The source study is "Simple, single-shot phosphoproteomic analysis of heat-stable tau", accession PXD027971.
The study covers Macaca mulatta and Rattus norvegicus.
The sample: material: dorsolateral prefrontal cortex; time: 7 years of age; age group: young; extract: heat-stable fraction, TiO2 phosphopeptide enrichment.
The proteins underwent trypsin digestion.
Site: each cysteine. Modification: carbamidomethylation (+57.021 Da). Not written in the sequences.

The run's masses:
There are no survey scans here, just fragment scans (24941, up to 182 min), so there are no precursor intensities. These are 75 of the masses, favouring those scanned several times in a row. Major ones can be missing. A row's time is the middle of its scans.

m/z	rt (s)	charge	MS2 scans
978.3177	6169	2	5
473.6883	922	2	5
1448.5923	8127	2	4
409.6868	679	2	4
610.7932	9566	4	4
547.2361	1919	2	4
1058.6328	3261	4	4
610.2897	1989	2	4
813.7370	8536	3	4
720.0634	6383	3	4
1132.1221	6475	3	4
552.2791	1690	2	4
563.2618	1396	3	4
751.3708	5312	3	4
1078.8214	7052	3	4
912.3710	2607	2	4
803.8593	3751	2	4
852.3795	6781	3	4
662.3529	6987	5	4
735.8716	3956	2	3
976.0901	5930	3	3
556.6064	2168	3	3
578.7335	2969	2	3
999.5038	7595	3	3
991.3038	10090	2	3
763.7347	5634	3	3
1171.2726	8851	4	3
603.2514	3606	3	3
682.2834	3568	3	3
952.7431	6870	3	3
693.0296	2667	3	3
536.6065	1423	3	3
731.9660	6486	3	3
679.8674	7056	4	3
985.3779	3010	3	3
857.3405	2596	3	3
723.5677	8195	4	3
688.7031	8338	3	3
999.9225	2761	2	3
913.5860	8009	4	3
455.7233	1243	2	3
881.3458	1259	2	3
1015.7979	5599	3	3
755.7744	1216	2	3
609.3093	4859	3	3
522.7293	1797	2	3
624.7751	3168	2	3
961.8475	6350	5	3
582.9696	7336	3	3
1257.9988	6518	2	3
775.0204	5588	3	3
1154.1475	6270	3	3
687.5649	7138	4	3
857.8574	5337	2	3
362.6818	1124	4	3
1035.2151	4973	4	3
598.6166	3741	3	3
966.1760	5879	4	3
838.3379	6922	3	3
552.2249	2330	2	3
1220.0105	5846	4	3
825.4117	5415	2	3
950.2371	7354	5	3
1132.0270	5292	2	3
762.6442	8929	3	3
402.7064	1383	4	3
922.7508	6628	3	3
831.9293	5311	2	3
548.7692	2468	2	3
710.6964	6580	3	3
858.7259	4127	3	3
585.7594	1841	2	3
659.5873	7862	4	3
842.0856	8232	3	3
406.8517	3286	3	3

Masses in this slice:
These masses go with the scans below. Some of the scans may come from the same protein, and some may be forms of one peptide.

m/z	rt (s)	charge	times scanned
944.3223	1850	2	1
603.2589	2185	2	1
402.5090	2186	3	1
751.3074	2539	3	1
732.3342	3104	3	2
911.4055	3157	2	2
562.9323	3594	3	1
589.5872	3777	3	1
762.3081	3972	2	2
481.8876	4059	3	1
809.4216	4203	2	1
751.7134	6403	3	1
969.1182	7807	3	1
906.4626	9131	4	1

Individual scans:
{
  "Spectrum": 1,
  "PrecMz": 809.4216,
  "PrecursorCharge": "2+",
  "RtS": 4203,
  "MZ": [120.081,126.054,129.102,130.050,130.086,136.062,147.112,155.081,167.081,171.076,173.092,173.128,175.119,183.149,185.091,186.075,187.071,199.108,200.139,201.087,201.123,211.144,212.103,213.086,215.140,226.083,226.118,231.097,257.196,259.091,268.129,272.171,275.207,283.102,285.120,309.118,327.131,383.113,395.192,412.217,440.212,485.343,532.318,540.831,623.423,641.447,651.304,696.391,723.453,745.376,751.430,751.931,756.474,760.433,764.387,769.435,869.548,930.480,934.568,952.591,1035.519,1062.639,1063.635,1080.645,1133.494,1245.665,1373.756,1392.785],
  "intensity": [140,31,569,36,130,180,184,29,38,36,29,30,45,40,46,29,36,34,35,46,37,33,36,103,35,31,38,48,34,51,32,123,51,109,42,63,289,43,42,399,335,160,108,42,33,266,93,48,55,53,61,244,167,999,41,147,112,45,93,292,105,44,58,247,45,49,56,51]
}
Ranking:
1) [Gln->pyro-Glu]-QTNIQT[Phospho]LDRPIKK, probability 0.99
From: BTB domain-containing protein (EGK_16977, A0A8J8YMY0)
Identified fragments:
- 129.102: y1-H2O
- 130.086: y1-NH3
- 147.112: y1
- 183.149: PI-CO internal
- 185.091: a2
- 211.144: PI internal
- 213.086: b2
- 257.196: y2-H2O
- 275.207: y2
- 309.118: b3-H2O
- 327.131: b3
- 412.217: a4
- 440.212: b4
- 485.343: y4
- 540.831: y9-H3PO4^2
- 641.447: y5
- 651.304: b6-H3PO4
- 756.474: y6
- 760.433: precursor-H3PO4^2
- 764.387: b7-H3PO4
- 869.548: y7
- 952.591: y8-H3PO4
- 1035.519: b9-H3PO4
- 1080.645: y9-H3PO4
- 1133.494: b9
- 1245.665: b11-H3PO4
- 1373.756: b12-H3PO4

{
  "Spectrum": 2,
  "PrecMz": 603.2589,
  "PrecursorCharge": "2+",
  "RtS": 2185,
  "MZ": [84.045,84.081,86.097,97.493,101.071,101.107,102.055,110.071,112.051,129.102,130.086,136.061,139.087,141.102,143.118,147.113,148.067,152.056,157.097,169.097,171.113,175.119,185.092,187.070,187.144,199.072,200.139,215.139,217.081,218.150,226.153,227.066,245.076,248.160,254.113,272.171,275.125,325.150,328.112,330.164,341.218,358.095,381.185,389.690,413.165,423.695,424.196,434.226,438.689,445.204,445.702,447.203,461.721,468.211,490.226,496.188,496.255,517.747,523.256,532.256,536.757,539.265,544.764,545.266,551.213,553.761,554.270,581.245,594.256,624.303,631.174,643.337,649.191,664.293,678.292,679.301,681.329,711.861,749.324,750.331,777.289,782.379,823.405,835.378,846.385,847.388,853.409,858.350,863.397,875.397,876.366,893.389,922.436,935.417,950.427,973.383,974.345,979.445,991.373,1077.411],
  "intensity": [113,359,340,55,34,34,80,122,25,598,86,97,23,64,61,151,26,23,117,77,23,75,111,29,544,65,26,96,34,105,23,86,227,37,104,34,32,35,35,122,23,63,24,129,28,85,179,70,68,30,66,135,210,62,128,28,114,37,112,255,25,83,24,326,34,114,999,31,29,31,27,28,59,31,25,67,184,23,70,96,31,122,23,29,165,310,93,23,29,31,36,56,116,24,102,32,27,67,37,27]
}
Ranking:
1) TIDVFDGS[Phospho]SGK, probability 0.45
2) TIDVFDGSS[Phospho]GK, probability 0.40
The doubt is over which residue is modified.
From: DNA damage-binding protein 2 (Ddb2, A0A8I5ZXK9, Rattus norvegicus)
Identified fragments (top candidate):
- 84.081: Imm-K-NH3
- 86.097: Imm-L/I
- 101.107: Imm-K
- 129.102: y1-H2O
- 130.086: y1-NH3
- 147.113: y1
- 187.144: a2
- 215.139: b2
- 330.164: b3
- 389.690: y8-H3PO4^2
- 447.203: y9-H3PO4^2
- 496.188: y9^2
- 554.270: precursor-H3PO4^2
- 594.256: precursor-H2O^2
- 679.301: y7-H3PO4
- 777.289: y7
- 858.350: y8-H2O
- 876.366: y8
- 893.389: y9-H3PO4
- 973.383: y9-H2O
- 974.345: y9-NH3
- 991.373: y9

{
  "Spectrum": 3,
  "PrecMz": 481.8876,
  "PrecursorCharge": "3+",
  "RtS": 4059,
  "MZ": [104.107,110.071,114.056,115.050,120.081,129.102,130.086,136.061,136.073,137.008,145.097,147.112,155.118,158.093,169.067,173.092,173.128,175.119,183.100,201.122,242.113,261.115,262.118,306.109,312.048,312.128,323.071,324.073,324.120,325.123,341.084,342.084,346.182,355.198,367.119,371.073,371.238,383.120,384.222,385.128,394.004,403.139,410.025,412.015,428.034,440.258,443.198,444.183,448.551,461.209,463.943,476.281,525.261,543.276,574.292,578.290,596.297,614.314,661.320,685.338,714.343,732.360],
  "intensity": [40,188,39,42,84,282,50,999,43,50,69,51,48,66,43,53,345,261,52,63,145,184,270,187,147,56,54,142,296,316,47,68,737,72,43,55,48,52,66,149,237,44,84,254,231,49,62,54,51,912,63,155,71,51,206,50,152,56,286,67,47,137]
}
Ranking:
1) TAS[Phospho]LTSAASIDGNR, probability 0.60
2) TASLTS[Phospho]AASIDGNR, probability 0.20
3) TASLT[Phospho]SAASIDGNR, probability 0.10
4) T[Phospho]ASLTSAASIDGNR, probability 0.05
The doubt is over which residue is modified.
From: Protein NDRG2 (NDRG2, A0A1D5R6P8)
Identified fragments (top candidate):
- 145.097: a2
- 158.093: y1-NH3
- 173.092: b2
- 175.119: y1
- 242.113: b3-H3PO4
- 346.182: y3
- 355.198: b4-H3PO4
- 443.198: y4-H2O
- 444.183: y4-NH3
- 461.209: y4
- 543.276: b6-H3PO4
- 574.292: y5
- 614.314: b7-H3PO4
- 661.320: y6
- 732.360: y7

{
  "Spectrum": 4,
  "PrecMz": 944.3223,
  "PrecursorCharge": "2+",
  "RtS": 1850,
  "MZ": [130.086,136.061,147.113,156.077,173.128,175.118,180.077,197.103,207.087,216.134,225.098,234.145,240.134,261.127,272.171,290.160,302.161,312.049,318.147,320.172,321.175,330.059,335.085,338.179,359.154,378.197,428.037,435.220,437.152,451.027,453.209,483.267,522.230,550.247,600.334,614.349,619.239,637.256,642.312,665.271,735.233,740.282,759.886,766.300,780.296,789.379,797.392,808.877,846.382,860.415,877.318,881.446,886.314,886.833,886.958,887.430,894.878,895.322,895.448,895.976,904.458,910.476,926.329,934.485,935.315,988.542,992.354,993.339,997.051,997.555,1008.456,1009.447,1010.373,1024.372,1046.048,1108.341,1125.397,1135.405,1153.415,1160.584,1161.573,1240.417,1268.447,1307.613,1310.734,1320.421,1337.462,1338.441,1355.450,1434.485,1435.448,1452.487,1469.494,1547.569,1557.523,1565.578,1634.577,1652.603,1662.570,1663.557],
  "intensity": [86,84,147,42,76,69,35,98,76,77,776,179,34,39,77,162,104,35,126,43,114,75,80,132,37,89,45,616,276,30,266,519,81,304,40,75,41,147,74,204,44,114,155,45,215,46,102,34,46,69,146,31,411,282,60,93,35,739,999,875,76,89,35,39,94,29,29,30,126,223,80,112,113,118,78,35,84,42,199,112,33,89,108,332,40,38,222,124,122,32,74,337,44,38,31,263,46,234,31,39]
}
Ranking:
1) HSLDS[Phospho]DEEDDDDGGSSK, probability 0.99
From: CD2 antigen cytoplasmic tail-binding protein 2 (CD2BP2, H9Z4B4)
Identified fragments:
- 130.086: y1-NH3
- 147.113: y1
- 197.103: a2
- 207.087: b2-H2O
- 216.134: y2-H2O
- 225.098: b2
- 234.145: y2
- 320.172: b3-H2O
- 321.175: y3
- 338.179: b3
- 378.197: y4
- 435.220: y5
- 453.209: b4
- 522.230: b5-H3PO4
- 550.247: y6
- 637.256: b6-H3PO4
- 665.271: y7
- 735.233: b6
- 766.300: b7-H3PO4
- 780.296: y8
- 877.318: y9-H2O
- 895.322: y9
- 935.315: precursor-H2O^2
- 1010.373: b9-H3PO4
- 1024.372: y10
- 1108.341: b9
- 1125.397: b10-H3PO4
- 1135.405: y11-H2O
- 1153.415: y11
- 1240.417: b11-H3PO4
- 1268.447: y12
- 1337.462: y13-H3PO4
- 1355.450: b12-H3PO4
- 1435.448: y13
- 1452.487: y14-H3PO4
- 1469.494: b14-H3PO4
- 1565.578: y15-H3PO4
- 1652.603: y16-H3PO4
- 1663.557: y15

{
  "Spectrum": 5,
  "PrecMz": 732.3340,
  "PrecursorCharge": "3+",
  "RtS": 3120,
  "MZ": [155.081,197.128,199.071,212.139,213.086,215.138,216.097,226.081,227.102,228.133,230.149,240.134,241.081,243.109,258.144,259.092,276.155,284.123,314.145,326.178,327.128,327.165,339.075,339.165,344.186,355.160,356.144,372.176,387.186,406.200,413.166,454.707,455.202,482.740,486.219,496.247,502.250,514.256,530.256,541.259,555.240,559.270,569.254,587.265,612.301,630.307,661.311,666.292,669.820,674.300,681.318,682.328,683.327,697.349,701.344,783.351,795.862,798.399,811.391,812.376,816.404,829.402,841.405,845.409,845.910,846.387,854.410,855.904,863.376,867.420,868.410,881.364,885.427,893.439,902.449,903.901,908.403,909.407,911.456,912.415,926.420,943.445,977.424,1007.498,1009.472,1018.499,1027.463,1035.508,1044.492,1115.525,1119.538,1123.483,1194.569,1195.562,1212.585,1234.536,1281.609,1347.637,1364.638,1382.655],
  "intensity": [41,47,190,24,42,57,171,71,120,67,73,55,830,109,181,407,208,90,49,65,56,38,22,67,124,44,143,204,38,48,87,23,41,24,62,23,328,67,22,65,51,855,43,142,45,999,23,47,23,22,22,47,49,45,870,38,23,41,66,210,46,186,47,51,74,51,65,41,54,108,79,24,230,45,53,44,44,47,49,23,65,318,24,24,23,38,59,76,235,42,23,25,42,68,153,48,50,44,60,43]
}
Ranking:
1) [Acetyl]-SELNTKTS[Phospho]PATNQAAGPEEK, probability 0.98
From: Purkinje cell protein 4-like protein 1 (PCP4L1, H9FYP4)
Identified fragments:
- 155.081: GP internal
- 212.139: TK-H2O internal
- 216.097: NT internal
- 227.102: PE internal
- 228.133: LN internal
- 230.149: TK internal
- 241.081: b2-H2O
- 243.109: NQ internal
- 258.144: y2-H2O
- 259.092: b2
- 276.155: y2
- 284.123: GPE internal
- 314.145: NQA internal
- 355.160: AGPE internal
- 356.144: PEE internal
- 372.176: b3
- 387.186: y3-H2O
- 406.200: y8-H2O^2
- 413.166: GPEE internal
- 486.219: b4
- 502.250: y4
- 541.259: y5-H2O
- 559.270: y5
- 569.254: b5-H2O
- 587.265: b5
- 612.301: y6-H2O
- 630.307: y6
- 697.349: b6-H2O
- 701.344: y7
- 783.351: b14^2
- 795.862: y15-H2O^2
- 798.399: b7-H2O
- 811.391: y8-H2O
- 812.376: y8-NH3
- 816.404: b7
- 829.402: y8
- 846.387: y16-H2O^2
- 885.427: b8-H3PO4
- 903.901: y17-NH3^2
- 912.415: y17^2
- 926.420: y9-NH3
- 943.445: y9
- 1027.463: y10-NH3
- 1044.492: y10
- 1115.525: y11
- 1194.569: y12-H2O
- 1195.562: y12-NH3
- 1212.585: y12
- 1234.536: b11-H2O
- 1281.609: y13-H3PO4
- 1382.655: y14-H3PO4

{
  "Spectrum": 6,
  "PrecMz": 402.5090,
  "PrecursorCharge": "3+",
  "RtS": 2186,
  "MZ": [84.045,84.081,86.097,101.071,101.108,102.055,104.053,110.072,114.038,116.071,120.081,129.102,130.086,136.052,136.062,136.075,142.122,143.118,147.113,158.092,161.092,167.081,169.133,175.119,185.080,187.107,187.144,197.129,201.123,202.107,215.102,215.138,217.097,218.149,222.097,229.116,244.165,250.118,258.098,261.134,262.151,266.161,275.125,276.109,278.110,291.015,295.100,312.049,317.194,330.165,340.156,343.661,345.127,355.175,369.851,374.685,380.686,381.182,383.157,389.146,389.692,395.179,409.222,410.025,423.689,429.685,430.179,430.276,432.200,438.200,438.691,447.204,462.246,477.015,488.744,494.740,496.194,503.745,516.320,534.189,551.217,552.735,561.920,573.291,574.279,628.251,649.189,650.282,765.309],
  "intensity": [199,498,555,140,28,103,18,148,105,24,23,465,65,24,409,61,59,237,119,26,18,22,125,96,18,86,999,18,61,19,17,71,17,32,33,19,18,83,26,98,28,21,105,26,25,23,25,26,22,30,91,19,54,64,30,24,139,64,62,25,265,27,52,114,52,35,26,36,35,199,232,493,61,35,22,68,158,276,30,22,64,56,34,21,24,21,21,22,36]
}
Ranking:
1) TIDVFDGS[Phospho]SGK, probability 0.70
2) TIDVFDGSS[Phospho]GK, probability 0.25
The doubt is over which residue is modified.
From: DNA damage-binding protein 2 (Ddb2, A0A8I5ZXK9, Rattus norvegicus)
Identified fragments (top candidate):
- 84.081: Imm-K-NH3
- 86.097: Imm-L/I
- 101.108: Imm-K
- 120.081: Imm-F
- 129.102: y1-H2O
- 130.086: y1-NH3
- 147.113: y1
- 187.107: y2-NH3
- 187.144: a2
- 197.129: b2-H2O
- 215.138: b2
- 258.098: y5^2
- 330.165: b3
- 340.156: y7-H3PO4^2
- 369.851: precursor-H3PO4^3
- 389.146: y7^2
- 389.692: y8-H3PO4^2
- 447.204: y9-H3PO4^2
- 496.194: y9^2
- 503.745: y10-H3PO4^2
- 552.735: y10^2

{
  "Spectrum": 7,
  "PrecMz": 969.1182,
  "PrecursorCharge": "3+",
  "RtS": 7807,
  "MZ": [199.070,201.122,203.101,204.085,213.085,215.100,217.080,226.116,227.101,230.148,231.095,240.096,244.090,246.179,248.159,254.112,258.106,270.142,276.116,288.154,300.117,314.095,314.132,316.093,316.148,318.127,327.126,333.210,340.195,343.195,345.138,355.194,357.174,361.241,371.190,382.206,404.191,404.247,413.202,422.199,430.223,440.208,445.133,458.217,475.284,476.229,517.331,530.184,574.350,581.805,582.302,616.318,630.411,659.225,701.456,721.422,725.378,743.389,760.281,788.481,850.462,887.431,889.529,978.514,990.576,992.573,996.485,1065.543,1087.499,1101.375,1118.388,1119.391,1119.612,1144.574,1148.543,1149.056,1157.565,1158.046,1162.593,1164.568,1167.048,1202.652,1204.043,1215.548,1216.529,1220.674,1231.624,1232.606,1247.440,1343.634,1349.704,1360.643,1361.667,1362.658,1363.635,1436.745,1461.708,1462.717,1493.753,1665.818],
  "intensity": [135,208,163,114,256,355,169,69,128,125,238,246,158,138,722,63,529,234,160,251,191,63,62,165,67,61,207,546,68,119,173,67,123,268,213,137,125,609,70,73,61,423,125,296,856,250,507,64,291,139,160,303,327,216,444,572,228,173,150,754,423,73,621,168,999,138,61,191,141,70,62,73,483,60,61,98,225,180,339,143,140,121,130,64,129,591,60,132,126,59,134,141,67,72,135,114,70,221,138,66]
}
Ranking:
1) TSSLSPGLNTS[Phospho]NGDGSETETTSAILASVK picked at isotope +1, probability 0.45
2) TSSLSPGLNT[Phospho]SNGDGSETETTSAILASVK picked at isotope +1, probability 0.30
3) TSSLSPGLNT[Phospho]SN[Deamidated]GDGSETETTSAILASVK, probability 0.15
From: Catenin delta 2 (CTNND2, F7F975)
Identified fragments (top candidate):
- 246.179: y2
- 258.106: b3-H2O
- 270.142: SSL-H2O internal
- 276.116: b3
- 288.154: SSL internal
- 300.117: SET-H2O internal
- 318.127: SET internal
- 333.210: y3
- 355.194: LSPG internal
- 371.190: b4-H2O
- 382.206: PGLN internal
- 404.247: y4
- 458.217: b5-H2O
- 476.229: b5
- 517.331: y5
- 630.411: y6
- 701.456: y7
- 725.378: b8-H2O
- 743.389: b8
- 788.481: y8
- 889.529: y9
- 990.576: y10
- 1119.612: y11
- 1202.652: y12-H2O
- 1220.674: y12
- 1349.704: y13
- 1436.745: y14
- 1493.753: y15
- 1665.818: y17

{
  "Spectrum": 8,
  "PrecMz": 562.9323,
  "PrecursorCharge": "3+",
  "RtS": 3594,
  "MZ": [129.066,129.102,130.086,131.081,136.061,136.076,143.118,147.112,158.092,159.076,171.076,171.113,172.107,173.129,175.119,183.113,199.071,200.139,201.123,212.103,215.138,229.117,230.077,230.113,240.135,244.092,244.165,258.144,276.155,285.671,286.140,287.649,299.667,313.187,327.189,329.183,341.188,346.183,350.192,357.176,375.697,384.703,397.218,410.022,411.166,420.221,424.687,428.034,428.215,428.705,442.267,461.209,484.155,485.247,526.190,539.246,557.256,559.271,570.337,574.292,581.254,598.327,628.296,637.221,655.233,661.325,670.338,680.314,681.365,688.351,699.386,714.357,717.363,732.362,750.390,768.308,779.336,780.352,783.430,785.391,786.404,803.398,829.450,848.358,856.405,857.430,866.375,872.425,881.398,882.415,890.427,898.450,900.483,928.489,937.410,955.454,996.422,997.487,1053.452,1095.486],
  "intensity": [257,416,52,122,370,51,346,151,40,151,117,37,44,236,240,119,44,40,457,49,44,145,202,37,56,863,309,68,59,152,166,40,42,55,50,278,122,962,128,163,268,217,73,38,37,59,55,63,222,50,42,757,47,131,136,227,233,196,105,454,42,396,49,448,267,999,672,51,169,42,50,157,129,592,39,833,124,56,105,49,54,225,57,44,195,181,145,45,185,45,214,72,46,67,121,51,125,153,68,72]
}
Ranking:
1) SRTAS[Phospho]LTSAASIDGNR, probability 0.55
2) S[Phospho]RTASLTSAASIDGNR, probability 0.35
3) SRT[Phospho]ASLTSAASIDGNR, probability 0.10
The doubt is over which residue is modified.
From: Protein NDRG2 (NDRG2, A0A1D5R6P8)
Identified fragments (top candidate):
- 158.092: y1-NH3
- 175.119: y1
- 212.103: SAA-H2O internal
- 230.113: SAA internal
- 286.140: IDG internal
- 287.649: y5^2
- 299.667: b6-H3PO4^2
- 346.183: y3
- 350.192: b7-H3PO4^2
- 461.209: y4
- 485.247: b5-H3PO4
- 574.292: y5
- 598.327: b6-H3PO4
- 661.325: y6
- 714.357: y7-H2O
- 732.362: y7
- 779.336: b7-H2O
- 785.391: y8-H2O
- 786.404: b8-H3PO4
- 803.398: y8
- 866.375: b8-H2O
- 872.425: y9-H2O
- 890.427: y9
- 928.489: b10-H3PO4
- 937.410: b9-H2O
- 1095.486: b11-H2O

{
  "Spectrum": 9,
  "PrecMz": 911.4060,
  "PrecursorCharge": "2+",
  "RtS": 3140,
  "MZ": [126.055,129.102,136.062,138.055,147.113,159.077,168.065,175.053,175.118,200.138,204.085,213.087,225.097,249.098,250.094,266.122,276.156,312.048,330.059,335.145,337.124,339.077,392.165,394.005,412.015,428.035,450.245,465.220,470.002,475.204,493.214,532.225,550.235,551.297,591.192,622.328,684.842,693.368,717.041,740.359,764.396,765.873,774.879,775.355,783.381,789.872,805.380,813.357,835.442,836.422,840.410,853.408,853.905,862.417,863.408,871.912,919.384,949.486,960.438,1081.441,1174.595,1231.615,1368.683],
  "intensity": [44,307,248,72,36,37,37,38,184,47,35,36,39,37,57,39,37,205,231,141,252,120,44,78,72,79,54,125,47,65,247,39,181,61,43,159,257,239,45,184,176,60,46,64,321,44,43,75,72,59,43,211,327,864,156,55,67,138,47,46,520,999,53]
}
Ranking:
1) TGS[Phospho]QHGPQNAAAATFQR, probability 0.95
From: Catenin delta 2 (CTNND2, F7F975)
Identified fragments:
- 159.077: b2
- 175.118: y1
- 450.245: y3
- 493.214: b5-H3PO4
- 550.235: b6-H3PO4
- 551.297: y4
- 591.192: b5
- 622.328: y5
- 684.842: y13^2
- 693.368: y6
- 740.359: y14-NH3^2
- 764.396: y7
- 775.355: b8-H3PO4
- 783.381: y15-H3PO4^2
- 835.442: y8
- 862.417: precursor-H3PO4^2
- 949.486: y9
- 960.438: b10-H3PO4
- 1174.595: y11
- 1231.615: y12
- 1368.683: y13

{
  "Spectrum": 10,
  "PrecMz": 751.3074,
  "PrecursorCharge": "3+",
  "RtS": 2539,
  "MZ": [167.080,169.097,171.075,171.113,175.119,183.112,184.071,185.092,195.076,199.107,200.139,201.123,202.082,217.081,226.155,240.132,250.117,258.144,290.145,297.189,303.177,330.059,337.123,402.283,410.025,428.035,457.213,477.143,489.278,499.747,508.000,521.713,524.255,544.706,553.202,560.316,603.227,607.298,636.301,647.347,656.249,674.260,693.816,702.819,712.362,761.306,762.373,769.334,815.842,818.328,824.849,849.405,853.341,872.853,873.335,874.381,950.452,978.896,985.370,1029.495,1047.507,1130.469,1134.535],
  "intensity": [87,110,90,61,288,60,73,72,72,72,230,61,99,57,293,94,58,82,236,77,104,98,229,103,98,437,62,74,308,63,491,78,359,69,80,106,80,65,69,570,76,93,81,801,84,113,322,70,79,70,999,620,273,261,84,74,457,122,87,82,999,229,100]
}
Ranking:
1) M[Oxidation]S[Phospho]PMGTASGSNSPTSDSASVQR picked at isotope +1, probability 0.55
2) MSPM[Oxidation]GTAS[Phospho]GSNSPTSDSASVQR picked at isotope +1, probability 0.15
3) M[Oxidation]SPMGTAS[Phospho]GSNSPTSDSASVQR picked at isotope +1, probability 0.10
4) M[Oxidation]SPMGTASGS[Phospho]NSPTSDSASVQR picked at isotope +1, probability 0.05
The doubt is over which residue is modified.
From: AN1-type zinc finger protein 5 (ZFAND5, F7C2C8)
Identified fragments (top candidate):
- 175.119: y1
- 240.132: ASV-H2O internal
- 258.144: ASV internal
- 303.177: y2
- 489.278: y4
- 524.255: y10^2
- 560.316: y5
- 603.227: b6-H3PO4
- 647.347: y6
- 674.260: b7-H3PO4
- 762.373: y7
- 849.405: y8
- 950.452: y9
- 1029.495: y10-H2O
- 1047.507: y10
- 1134.535: y11

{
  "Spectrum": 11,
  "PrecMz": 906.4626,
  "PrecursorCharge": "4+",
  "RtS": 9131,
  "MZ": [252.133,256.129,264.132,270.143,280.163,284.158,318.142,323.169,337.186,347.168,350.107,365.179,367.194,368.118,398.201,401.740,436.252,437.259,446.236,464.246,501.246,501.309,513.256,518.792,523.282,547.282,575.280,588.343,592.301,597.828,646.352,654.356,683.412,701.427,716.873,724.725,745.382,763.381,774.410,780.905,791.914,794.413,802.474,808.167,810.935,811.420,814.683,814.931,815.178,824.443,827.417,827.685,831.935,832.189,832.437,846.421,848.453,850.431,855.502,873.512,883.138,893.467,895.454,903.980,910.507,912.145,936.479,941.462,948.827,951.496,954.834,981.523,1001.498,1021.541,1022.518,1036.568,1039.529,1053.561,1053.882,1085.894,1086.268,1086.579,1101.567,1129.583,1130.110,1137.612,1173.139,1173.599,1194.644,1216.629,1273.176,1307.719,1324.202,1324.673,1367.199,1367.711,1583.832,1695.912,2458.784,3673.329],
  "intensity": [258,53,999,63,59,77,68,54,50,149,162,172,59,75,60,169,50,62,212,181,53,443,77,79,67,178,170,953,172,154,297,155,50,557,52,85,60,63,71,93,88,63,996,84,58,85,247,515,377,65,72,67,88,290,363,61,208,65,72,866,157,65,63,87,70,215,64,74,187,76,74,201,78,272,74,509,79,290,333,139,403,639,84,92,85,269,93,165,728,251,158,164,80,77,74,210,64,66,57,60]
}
Ranking:
1) VTS[Phospho]PPTVQSTISSSPIHQLSSTIGTYATLSPTKR, probability 0.90
2) VT[Phospho]SPPTVQSTISSSPIHQLSSTIGTYATLSPTKR, probability 0.05
The doubt is over which residue is modified.
From: Catenin delta 2 (CTNND2, F7F975)
Identified fragments (top candidate):
- 270.143: b3-H3PO4
- 350.107: b3-H2O
- 367.194: b4-H3PO4
- 368.118: b3
- 401.740: y7^2
- 437.259: y8^2
- 464.246: b5-H3PO4
- 501.309: y4
- 518.792: y9^2
- 523.282: PPTVQ internal
- 588.343: y5
- 597.828: y11^2
- 654.356: y18^3
- 683.412: y6-H2O
- 701.427: y6
- 791.914: y15^2
- 802.474: y7
- 811.420: y23^3
- 814.683: y31^4
- 814.931: y31^4+i
- 815.178: y31^4+2i
- 848.453: y16^2
- 855.502: y8-H2O
- 873.512: y8
- 903.980: y17-NH3^2
- 1036.568: y9
- 1053.561: y30^3
- 1085.894: y31^3
- 1129.583: y21^2
- 1137.612: y10
- 1173.139: y22^2
- 1194.644: y11
- 1216.629: y23^2
- 1273.176: y24^2
- 1307.719: y12
- 1367.199: y26^2
- 1367.711: y26^2+i
- 1695.912: y16

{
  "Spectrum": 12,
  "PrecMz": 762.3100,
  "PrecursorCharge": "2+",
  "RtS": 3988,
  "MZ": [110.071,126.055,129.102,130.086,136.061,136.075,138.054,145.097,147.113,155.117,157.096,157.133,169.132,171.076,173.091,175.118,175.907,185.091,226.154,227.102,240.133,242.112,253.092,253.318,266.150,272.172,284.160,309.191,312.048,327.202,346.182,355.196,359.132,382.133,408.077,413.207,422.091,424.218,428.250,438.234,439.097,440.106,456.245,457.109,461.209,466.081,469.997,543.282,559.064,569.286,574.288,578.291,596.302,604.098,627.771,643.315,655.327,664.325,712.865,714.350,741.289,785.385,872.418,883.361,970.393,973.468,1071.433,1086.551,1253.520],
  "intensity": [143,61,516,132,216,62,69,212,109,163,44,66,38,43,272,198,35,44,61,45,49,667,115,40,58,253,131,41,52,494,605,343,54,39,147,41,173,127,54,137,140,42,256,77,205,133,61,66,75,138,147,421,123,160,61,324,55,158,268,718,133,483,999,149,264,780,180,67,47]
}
Ranking:
1) TAS[Phospho]LTSAAS[Phospho]IDGNR, probability 0.95
From: Protein NDRG2 (NDRG2, A0A1D5R6P8)
Identified fragments:
- 145.097: a2
- 173.091: b2
- 175.118: y1
- 242.112: b3-H3PO4
- 346.182: y3
- 355.196: b4-H3PO4
- 382.133: S[Phospho]LT internal
- 456.245: b5-H3PO4
- 461.209: y4
- 574.288: y5
- 643.315: y6-H3PO4
- 714.350: y7-H3PO4
- 741.289: y6
- 785.385: y8-H3PO4
- 872.418: y9-H3PO4
- 883.361: y8
- 970.393: y9
- 973.468: y10-H3PO4
- 1071.433: y10
- 1086.551: y11-H3PO4

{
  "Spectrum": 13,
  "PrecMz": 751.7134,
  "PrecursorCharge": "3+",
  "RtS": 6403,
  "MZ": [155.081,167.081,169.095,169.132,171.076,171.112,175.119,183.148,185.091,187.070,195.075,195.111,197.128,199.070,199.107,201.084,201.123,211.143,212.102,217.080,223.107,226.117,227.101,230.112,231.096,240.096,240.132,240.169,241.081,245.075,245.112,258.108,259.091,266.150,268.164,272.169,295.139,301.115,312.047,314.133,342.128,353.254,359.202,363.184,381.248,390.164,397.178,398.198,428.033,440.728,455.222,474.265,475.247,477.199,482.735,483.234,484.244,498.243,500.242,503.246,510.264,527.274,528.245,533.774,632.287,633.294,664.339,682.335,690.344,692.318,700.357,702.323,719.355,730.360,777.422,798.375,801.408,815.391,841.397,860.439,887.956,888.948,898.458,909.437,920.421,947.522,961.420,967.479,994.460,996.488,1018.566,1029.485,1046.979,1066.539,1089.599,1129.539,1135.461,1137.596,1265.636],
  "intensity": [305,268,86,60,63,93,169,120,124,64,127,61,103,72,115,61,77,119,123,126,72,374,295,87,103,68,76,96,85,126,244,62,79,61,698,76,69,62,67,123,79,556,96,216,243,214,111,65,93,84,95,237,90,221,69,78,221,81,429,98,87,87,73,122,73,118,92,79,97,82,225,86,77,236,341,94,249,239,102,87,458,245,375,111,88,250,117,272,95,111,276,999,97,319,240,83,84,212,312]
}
Ranking:
1) LPGIPQGNLGAAVS[Phospho]PTSIHTDK, probability 0.98
From: SRY-box transcription factor 5 (SOX5, A0A1D5R0L9)
Identified fragments:
- 155.081: PG internal
- 171.112: GI internal
- 183.148: a2
- 199.070: TD-H2O internal
- 199.107: PT internal
- 201.123: SI internal
- 211.143: b2
- 217.080: TD internal
- 226.117: PQ internal
- 240.169: a3
- 245.112: y2-NH3
- 268.164: b3
- 353.254: a4
- 363.184: y3
- 381.248: b4
- 397.178: PQGN internal
- 440.728: y8-H2O^2
- 484.244: y9-H3PO4^2
- 500.242: y4
- 510.264: PQGNL internal
- 533.774: y10-H3PO4^2
- 700.357: y6
- 777.422: b8
- 801.408: y7
- 815.391: y16-H2O^2
- 887.956: y18-H3PO4^2
- 898.458: y8
- 947.522: b10
- 967.479: y9-H3PO4
- 996.488: b20^2
- 1018.566: b11
- 1066.539: y10-H3PO4
- 1089.599: b12
- 1137.596: y11-H3PO4
- 1265.636: y13-H3PO4

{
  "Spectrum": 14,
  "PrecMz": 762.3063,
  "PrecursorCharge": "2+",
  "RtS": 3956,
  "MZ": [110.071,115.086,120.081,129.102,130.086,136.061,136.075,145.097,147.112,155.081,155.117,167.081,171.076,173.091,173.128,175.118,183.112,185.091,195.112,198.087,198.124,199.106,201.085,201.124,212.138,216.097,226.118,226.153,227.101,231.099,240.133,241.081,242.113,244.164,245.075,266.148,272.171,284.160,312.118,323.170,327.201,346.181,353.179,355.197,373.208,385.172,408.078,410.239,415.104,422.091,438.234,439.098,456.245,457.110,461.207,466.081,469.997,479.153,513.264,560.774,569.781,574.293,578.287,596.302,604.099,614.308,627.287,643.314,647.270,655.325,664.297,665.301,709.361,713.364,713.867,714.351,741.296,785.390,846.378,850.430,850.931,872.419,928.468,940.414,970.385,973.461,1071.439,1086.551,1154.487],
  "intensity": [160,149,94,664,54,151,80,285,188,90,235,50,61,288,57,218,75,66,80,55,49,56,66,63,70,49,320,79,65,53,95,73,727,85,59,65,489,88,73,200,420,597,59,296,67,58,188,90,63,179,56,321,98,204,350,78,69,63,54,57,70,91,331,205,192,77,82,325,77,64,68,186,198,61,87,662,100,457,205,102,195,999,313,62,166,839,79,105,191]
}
Same precursor as scan 12. Recurring here: scan 12's b2, y1, y3, y4, y5, y6, y9 and y10.
Ranking:
1) TAS[Phospho]LTSAAS[Phospho]IDGNR, probability 0.85
From: Protein NDRG2 (NDRG2, A0A1D5R6P8)
Identified fragments:
- 145.097: a2
- 155.081: b2-H2O
- 173.091: b2
- 175.118: y1
- 242.113: b3-H3PO4
- 346.181: y3
- 355.197: b4-H3PO4
- 373.208: LTSA internal
- 456.245: b5-H3PO4
- 461.207: y4
- 574.293: y5
- 614.308: b7-H3PO4
- 643.314: y6-H3PO4
- 714.351: y7-H3PO4
- 741.296: y6
- 785.390: y8-H3PO4
- 872.419: y9-H3PO4
- 970.385: y9
- 973.461: y10-H3PO4
- 1071.439: y10
- 1086.551: y11-H3PO4

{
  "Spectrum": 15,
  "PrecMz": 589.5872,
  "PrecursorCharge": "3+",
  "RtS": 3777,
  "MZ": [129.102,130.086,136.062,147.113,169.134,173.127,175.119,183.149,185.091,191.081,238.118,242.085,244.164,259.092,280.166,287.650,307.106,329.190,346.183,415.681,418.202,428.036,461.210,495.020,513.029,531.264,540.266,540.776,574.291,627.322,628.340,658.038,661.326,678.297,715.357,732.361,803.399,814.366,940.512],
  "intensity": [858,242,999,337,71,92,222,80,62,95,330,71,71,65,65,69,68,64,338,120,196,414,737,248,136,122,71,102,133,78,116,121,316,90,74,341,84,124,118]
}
Ranking:
1) S[Phospho]RTAS[Phospho]LTSAASIDGNR, probability 0.35
2) S[Phospho]RT[Phospho]ASLTSAASIDGNR, probability 0.15
3) SRT[Phospho]AS[Phospho]LTSAASIDGNR, probability 0.15
4) S[Phospho]RTASLTS[Phospho]AASIDGNR, probability 0.05
The doubt is over which residue is modified.
From: Protein NDRG2 (NDRG2, A0A1D5R6P8), if the peptide is right
Identified fragments (top candidate):
- 175.119: y1
- 287.650: y5^2
- 329.190: RTA internal
- 346.183: y3
- 461.210: y4
- 574.291: y5
- 661.326: y6
- 678.297: b6-H3PO4
- 732.361: y7
- 803.399: y8

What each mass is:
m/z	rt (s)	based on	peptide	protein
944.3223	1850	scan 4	HSLDS[Phospho]DEEDDDDGGSSK	CD2BP2
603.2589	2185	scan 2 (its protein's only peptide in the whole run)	TIDVFDGS[Phospho]SGK (site uncertain)	Ddb2 (rests on one peptide)
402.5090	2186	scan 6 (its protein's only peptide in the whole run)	TIDVFDGS[Phospho]SGK (site uncertain)	Ddb2 (rests on one peptide)
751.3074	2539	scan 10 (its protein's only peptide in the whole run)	M[Oxidation]S[Phospho]PMGTASGSNSPTSDSASVQR picked at isotope +1 (site uncertain)	ZFAND5 (rests on one peptide)
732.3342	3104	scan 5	[Acetyl]-SELNTKTS[Phospho]PATNQAAGPEEK	PCP4L1
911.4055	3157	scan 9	TGS[Phospho]QHGPQNAAAATFQR	CTNND2
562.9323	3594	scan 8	SRTAS[Phospho]LTSAASIDGNR (site uncertain)	NDRG2
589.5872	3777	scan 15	S[Phospho]RTAS[Phospho]LTSAASIDGNR (only a guess)	NDRG2, if the peptide is right
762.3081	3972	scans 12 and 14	TAS[Phospho]LTSAAS[Phospho]IDGNR	NDRG2
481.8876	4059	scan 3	TAS[Phospho]LTSAASIDGNR (site uncertain)	NDRG2
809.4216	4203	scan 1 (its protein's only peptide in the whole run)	[Gln->pyro-Glu]-QTNIQT[Phospho]LDRPIKK	BTB domain-containing protein (A0A8J8YMY0) (rests on one peptide)
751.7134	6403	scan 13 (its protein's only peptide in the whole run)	LPGIPQGNLGAAVS[Phospho]PTSIHTDK	SOX5 (rests on one peptide)
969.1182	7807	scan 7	TSSLSPGLNTS[Phospho]NGDGSETETTSAILASVK picked at isotope +1 (modification uncertain)	CTNND2
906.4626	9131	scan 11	VTS[Phospho]PPTVQSTISSSPIHQLSSTIGTYATLSPTKR (site uncertain)	CTNND2

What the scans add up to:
- Scans 3, 8, 12 and 14: 2 peptides of Protein NDRG2 (NDRG2, A0A1D5R6P8). These scans cover residues 364-379 of its 407 residues. Scan 15 may belong here too.
- Scans 7, 9 and 11: 3 peptides of Catenin delta 2 (CTNND2, F7F975). These scans cover residues 28-56, 332-365 and 473-489 of its 1251 residues.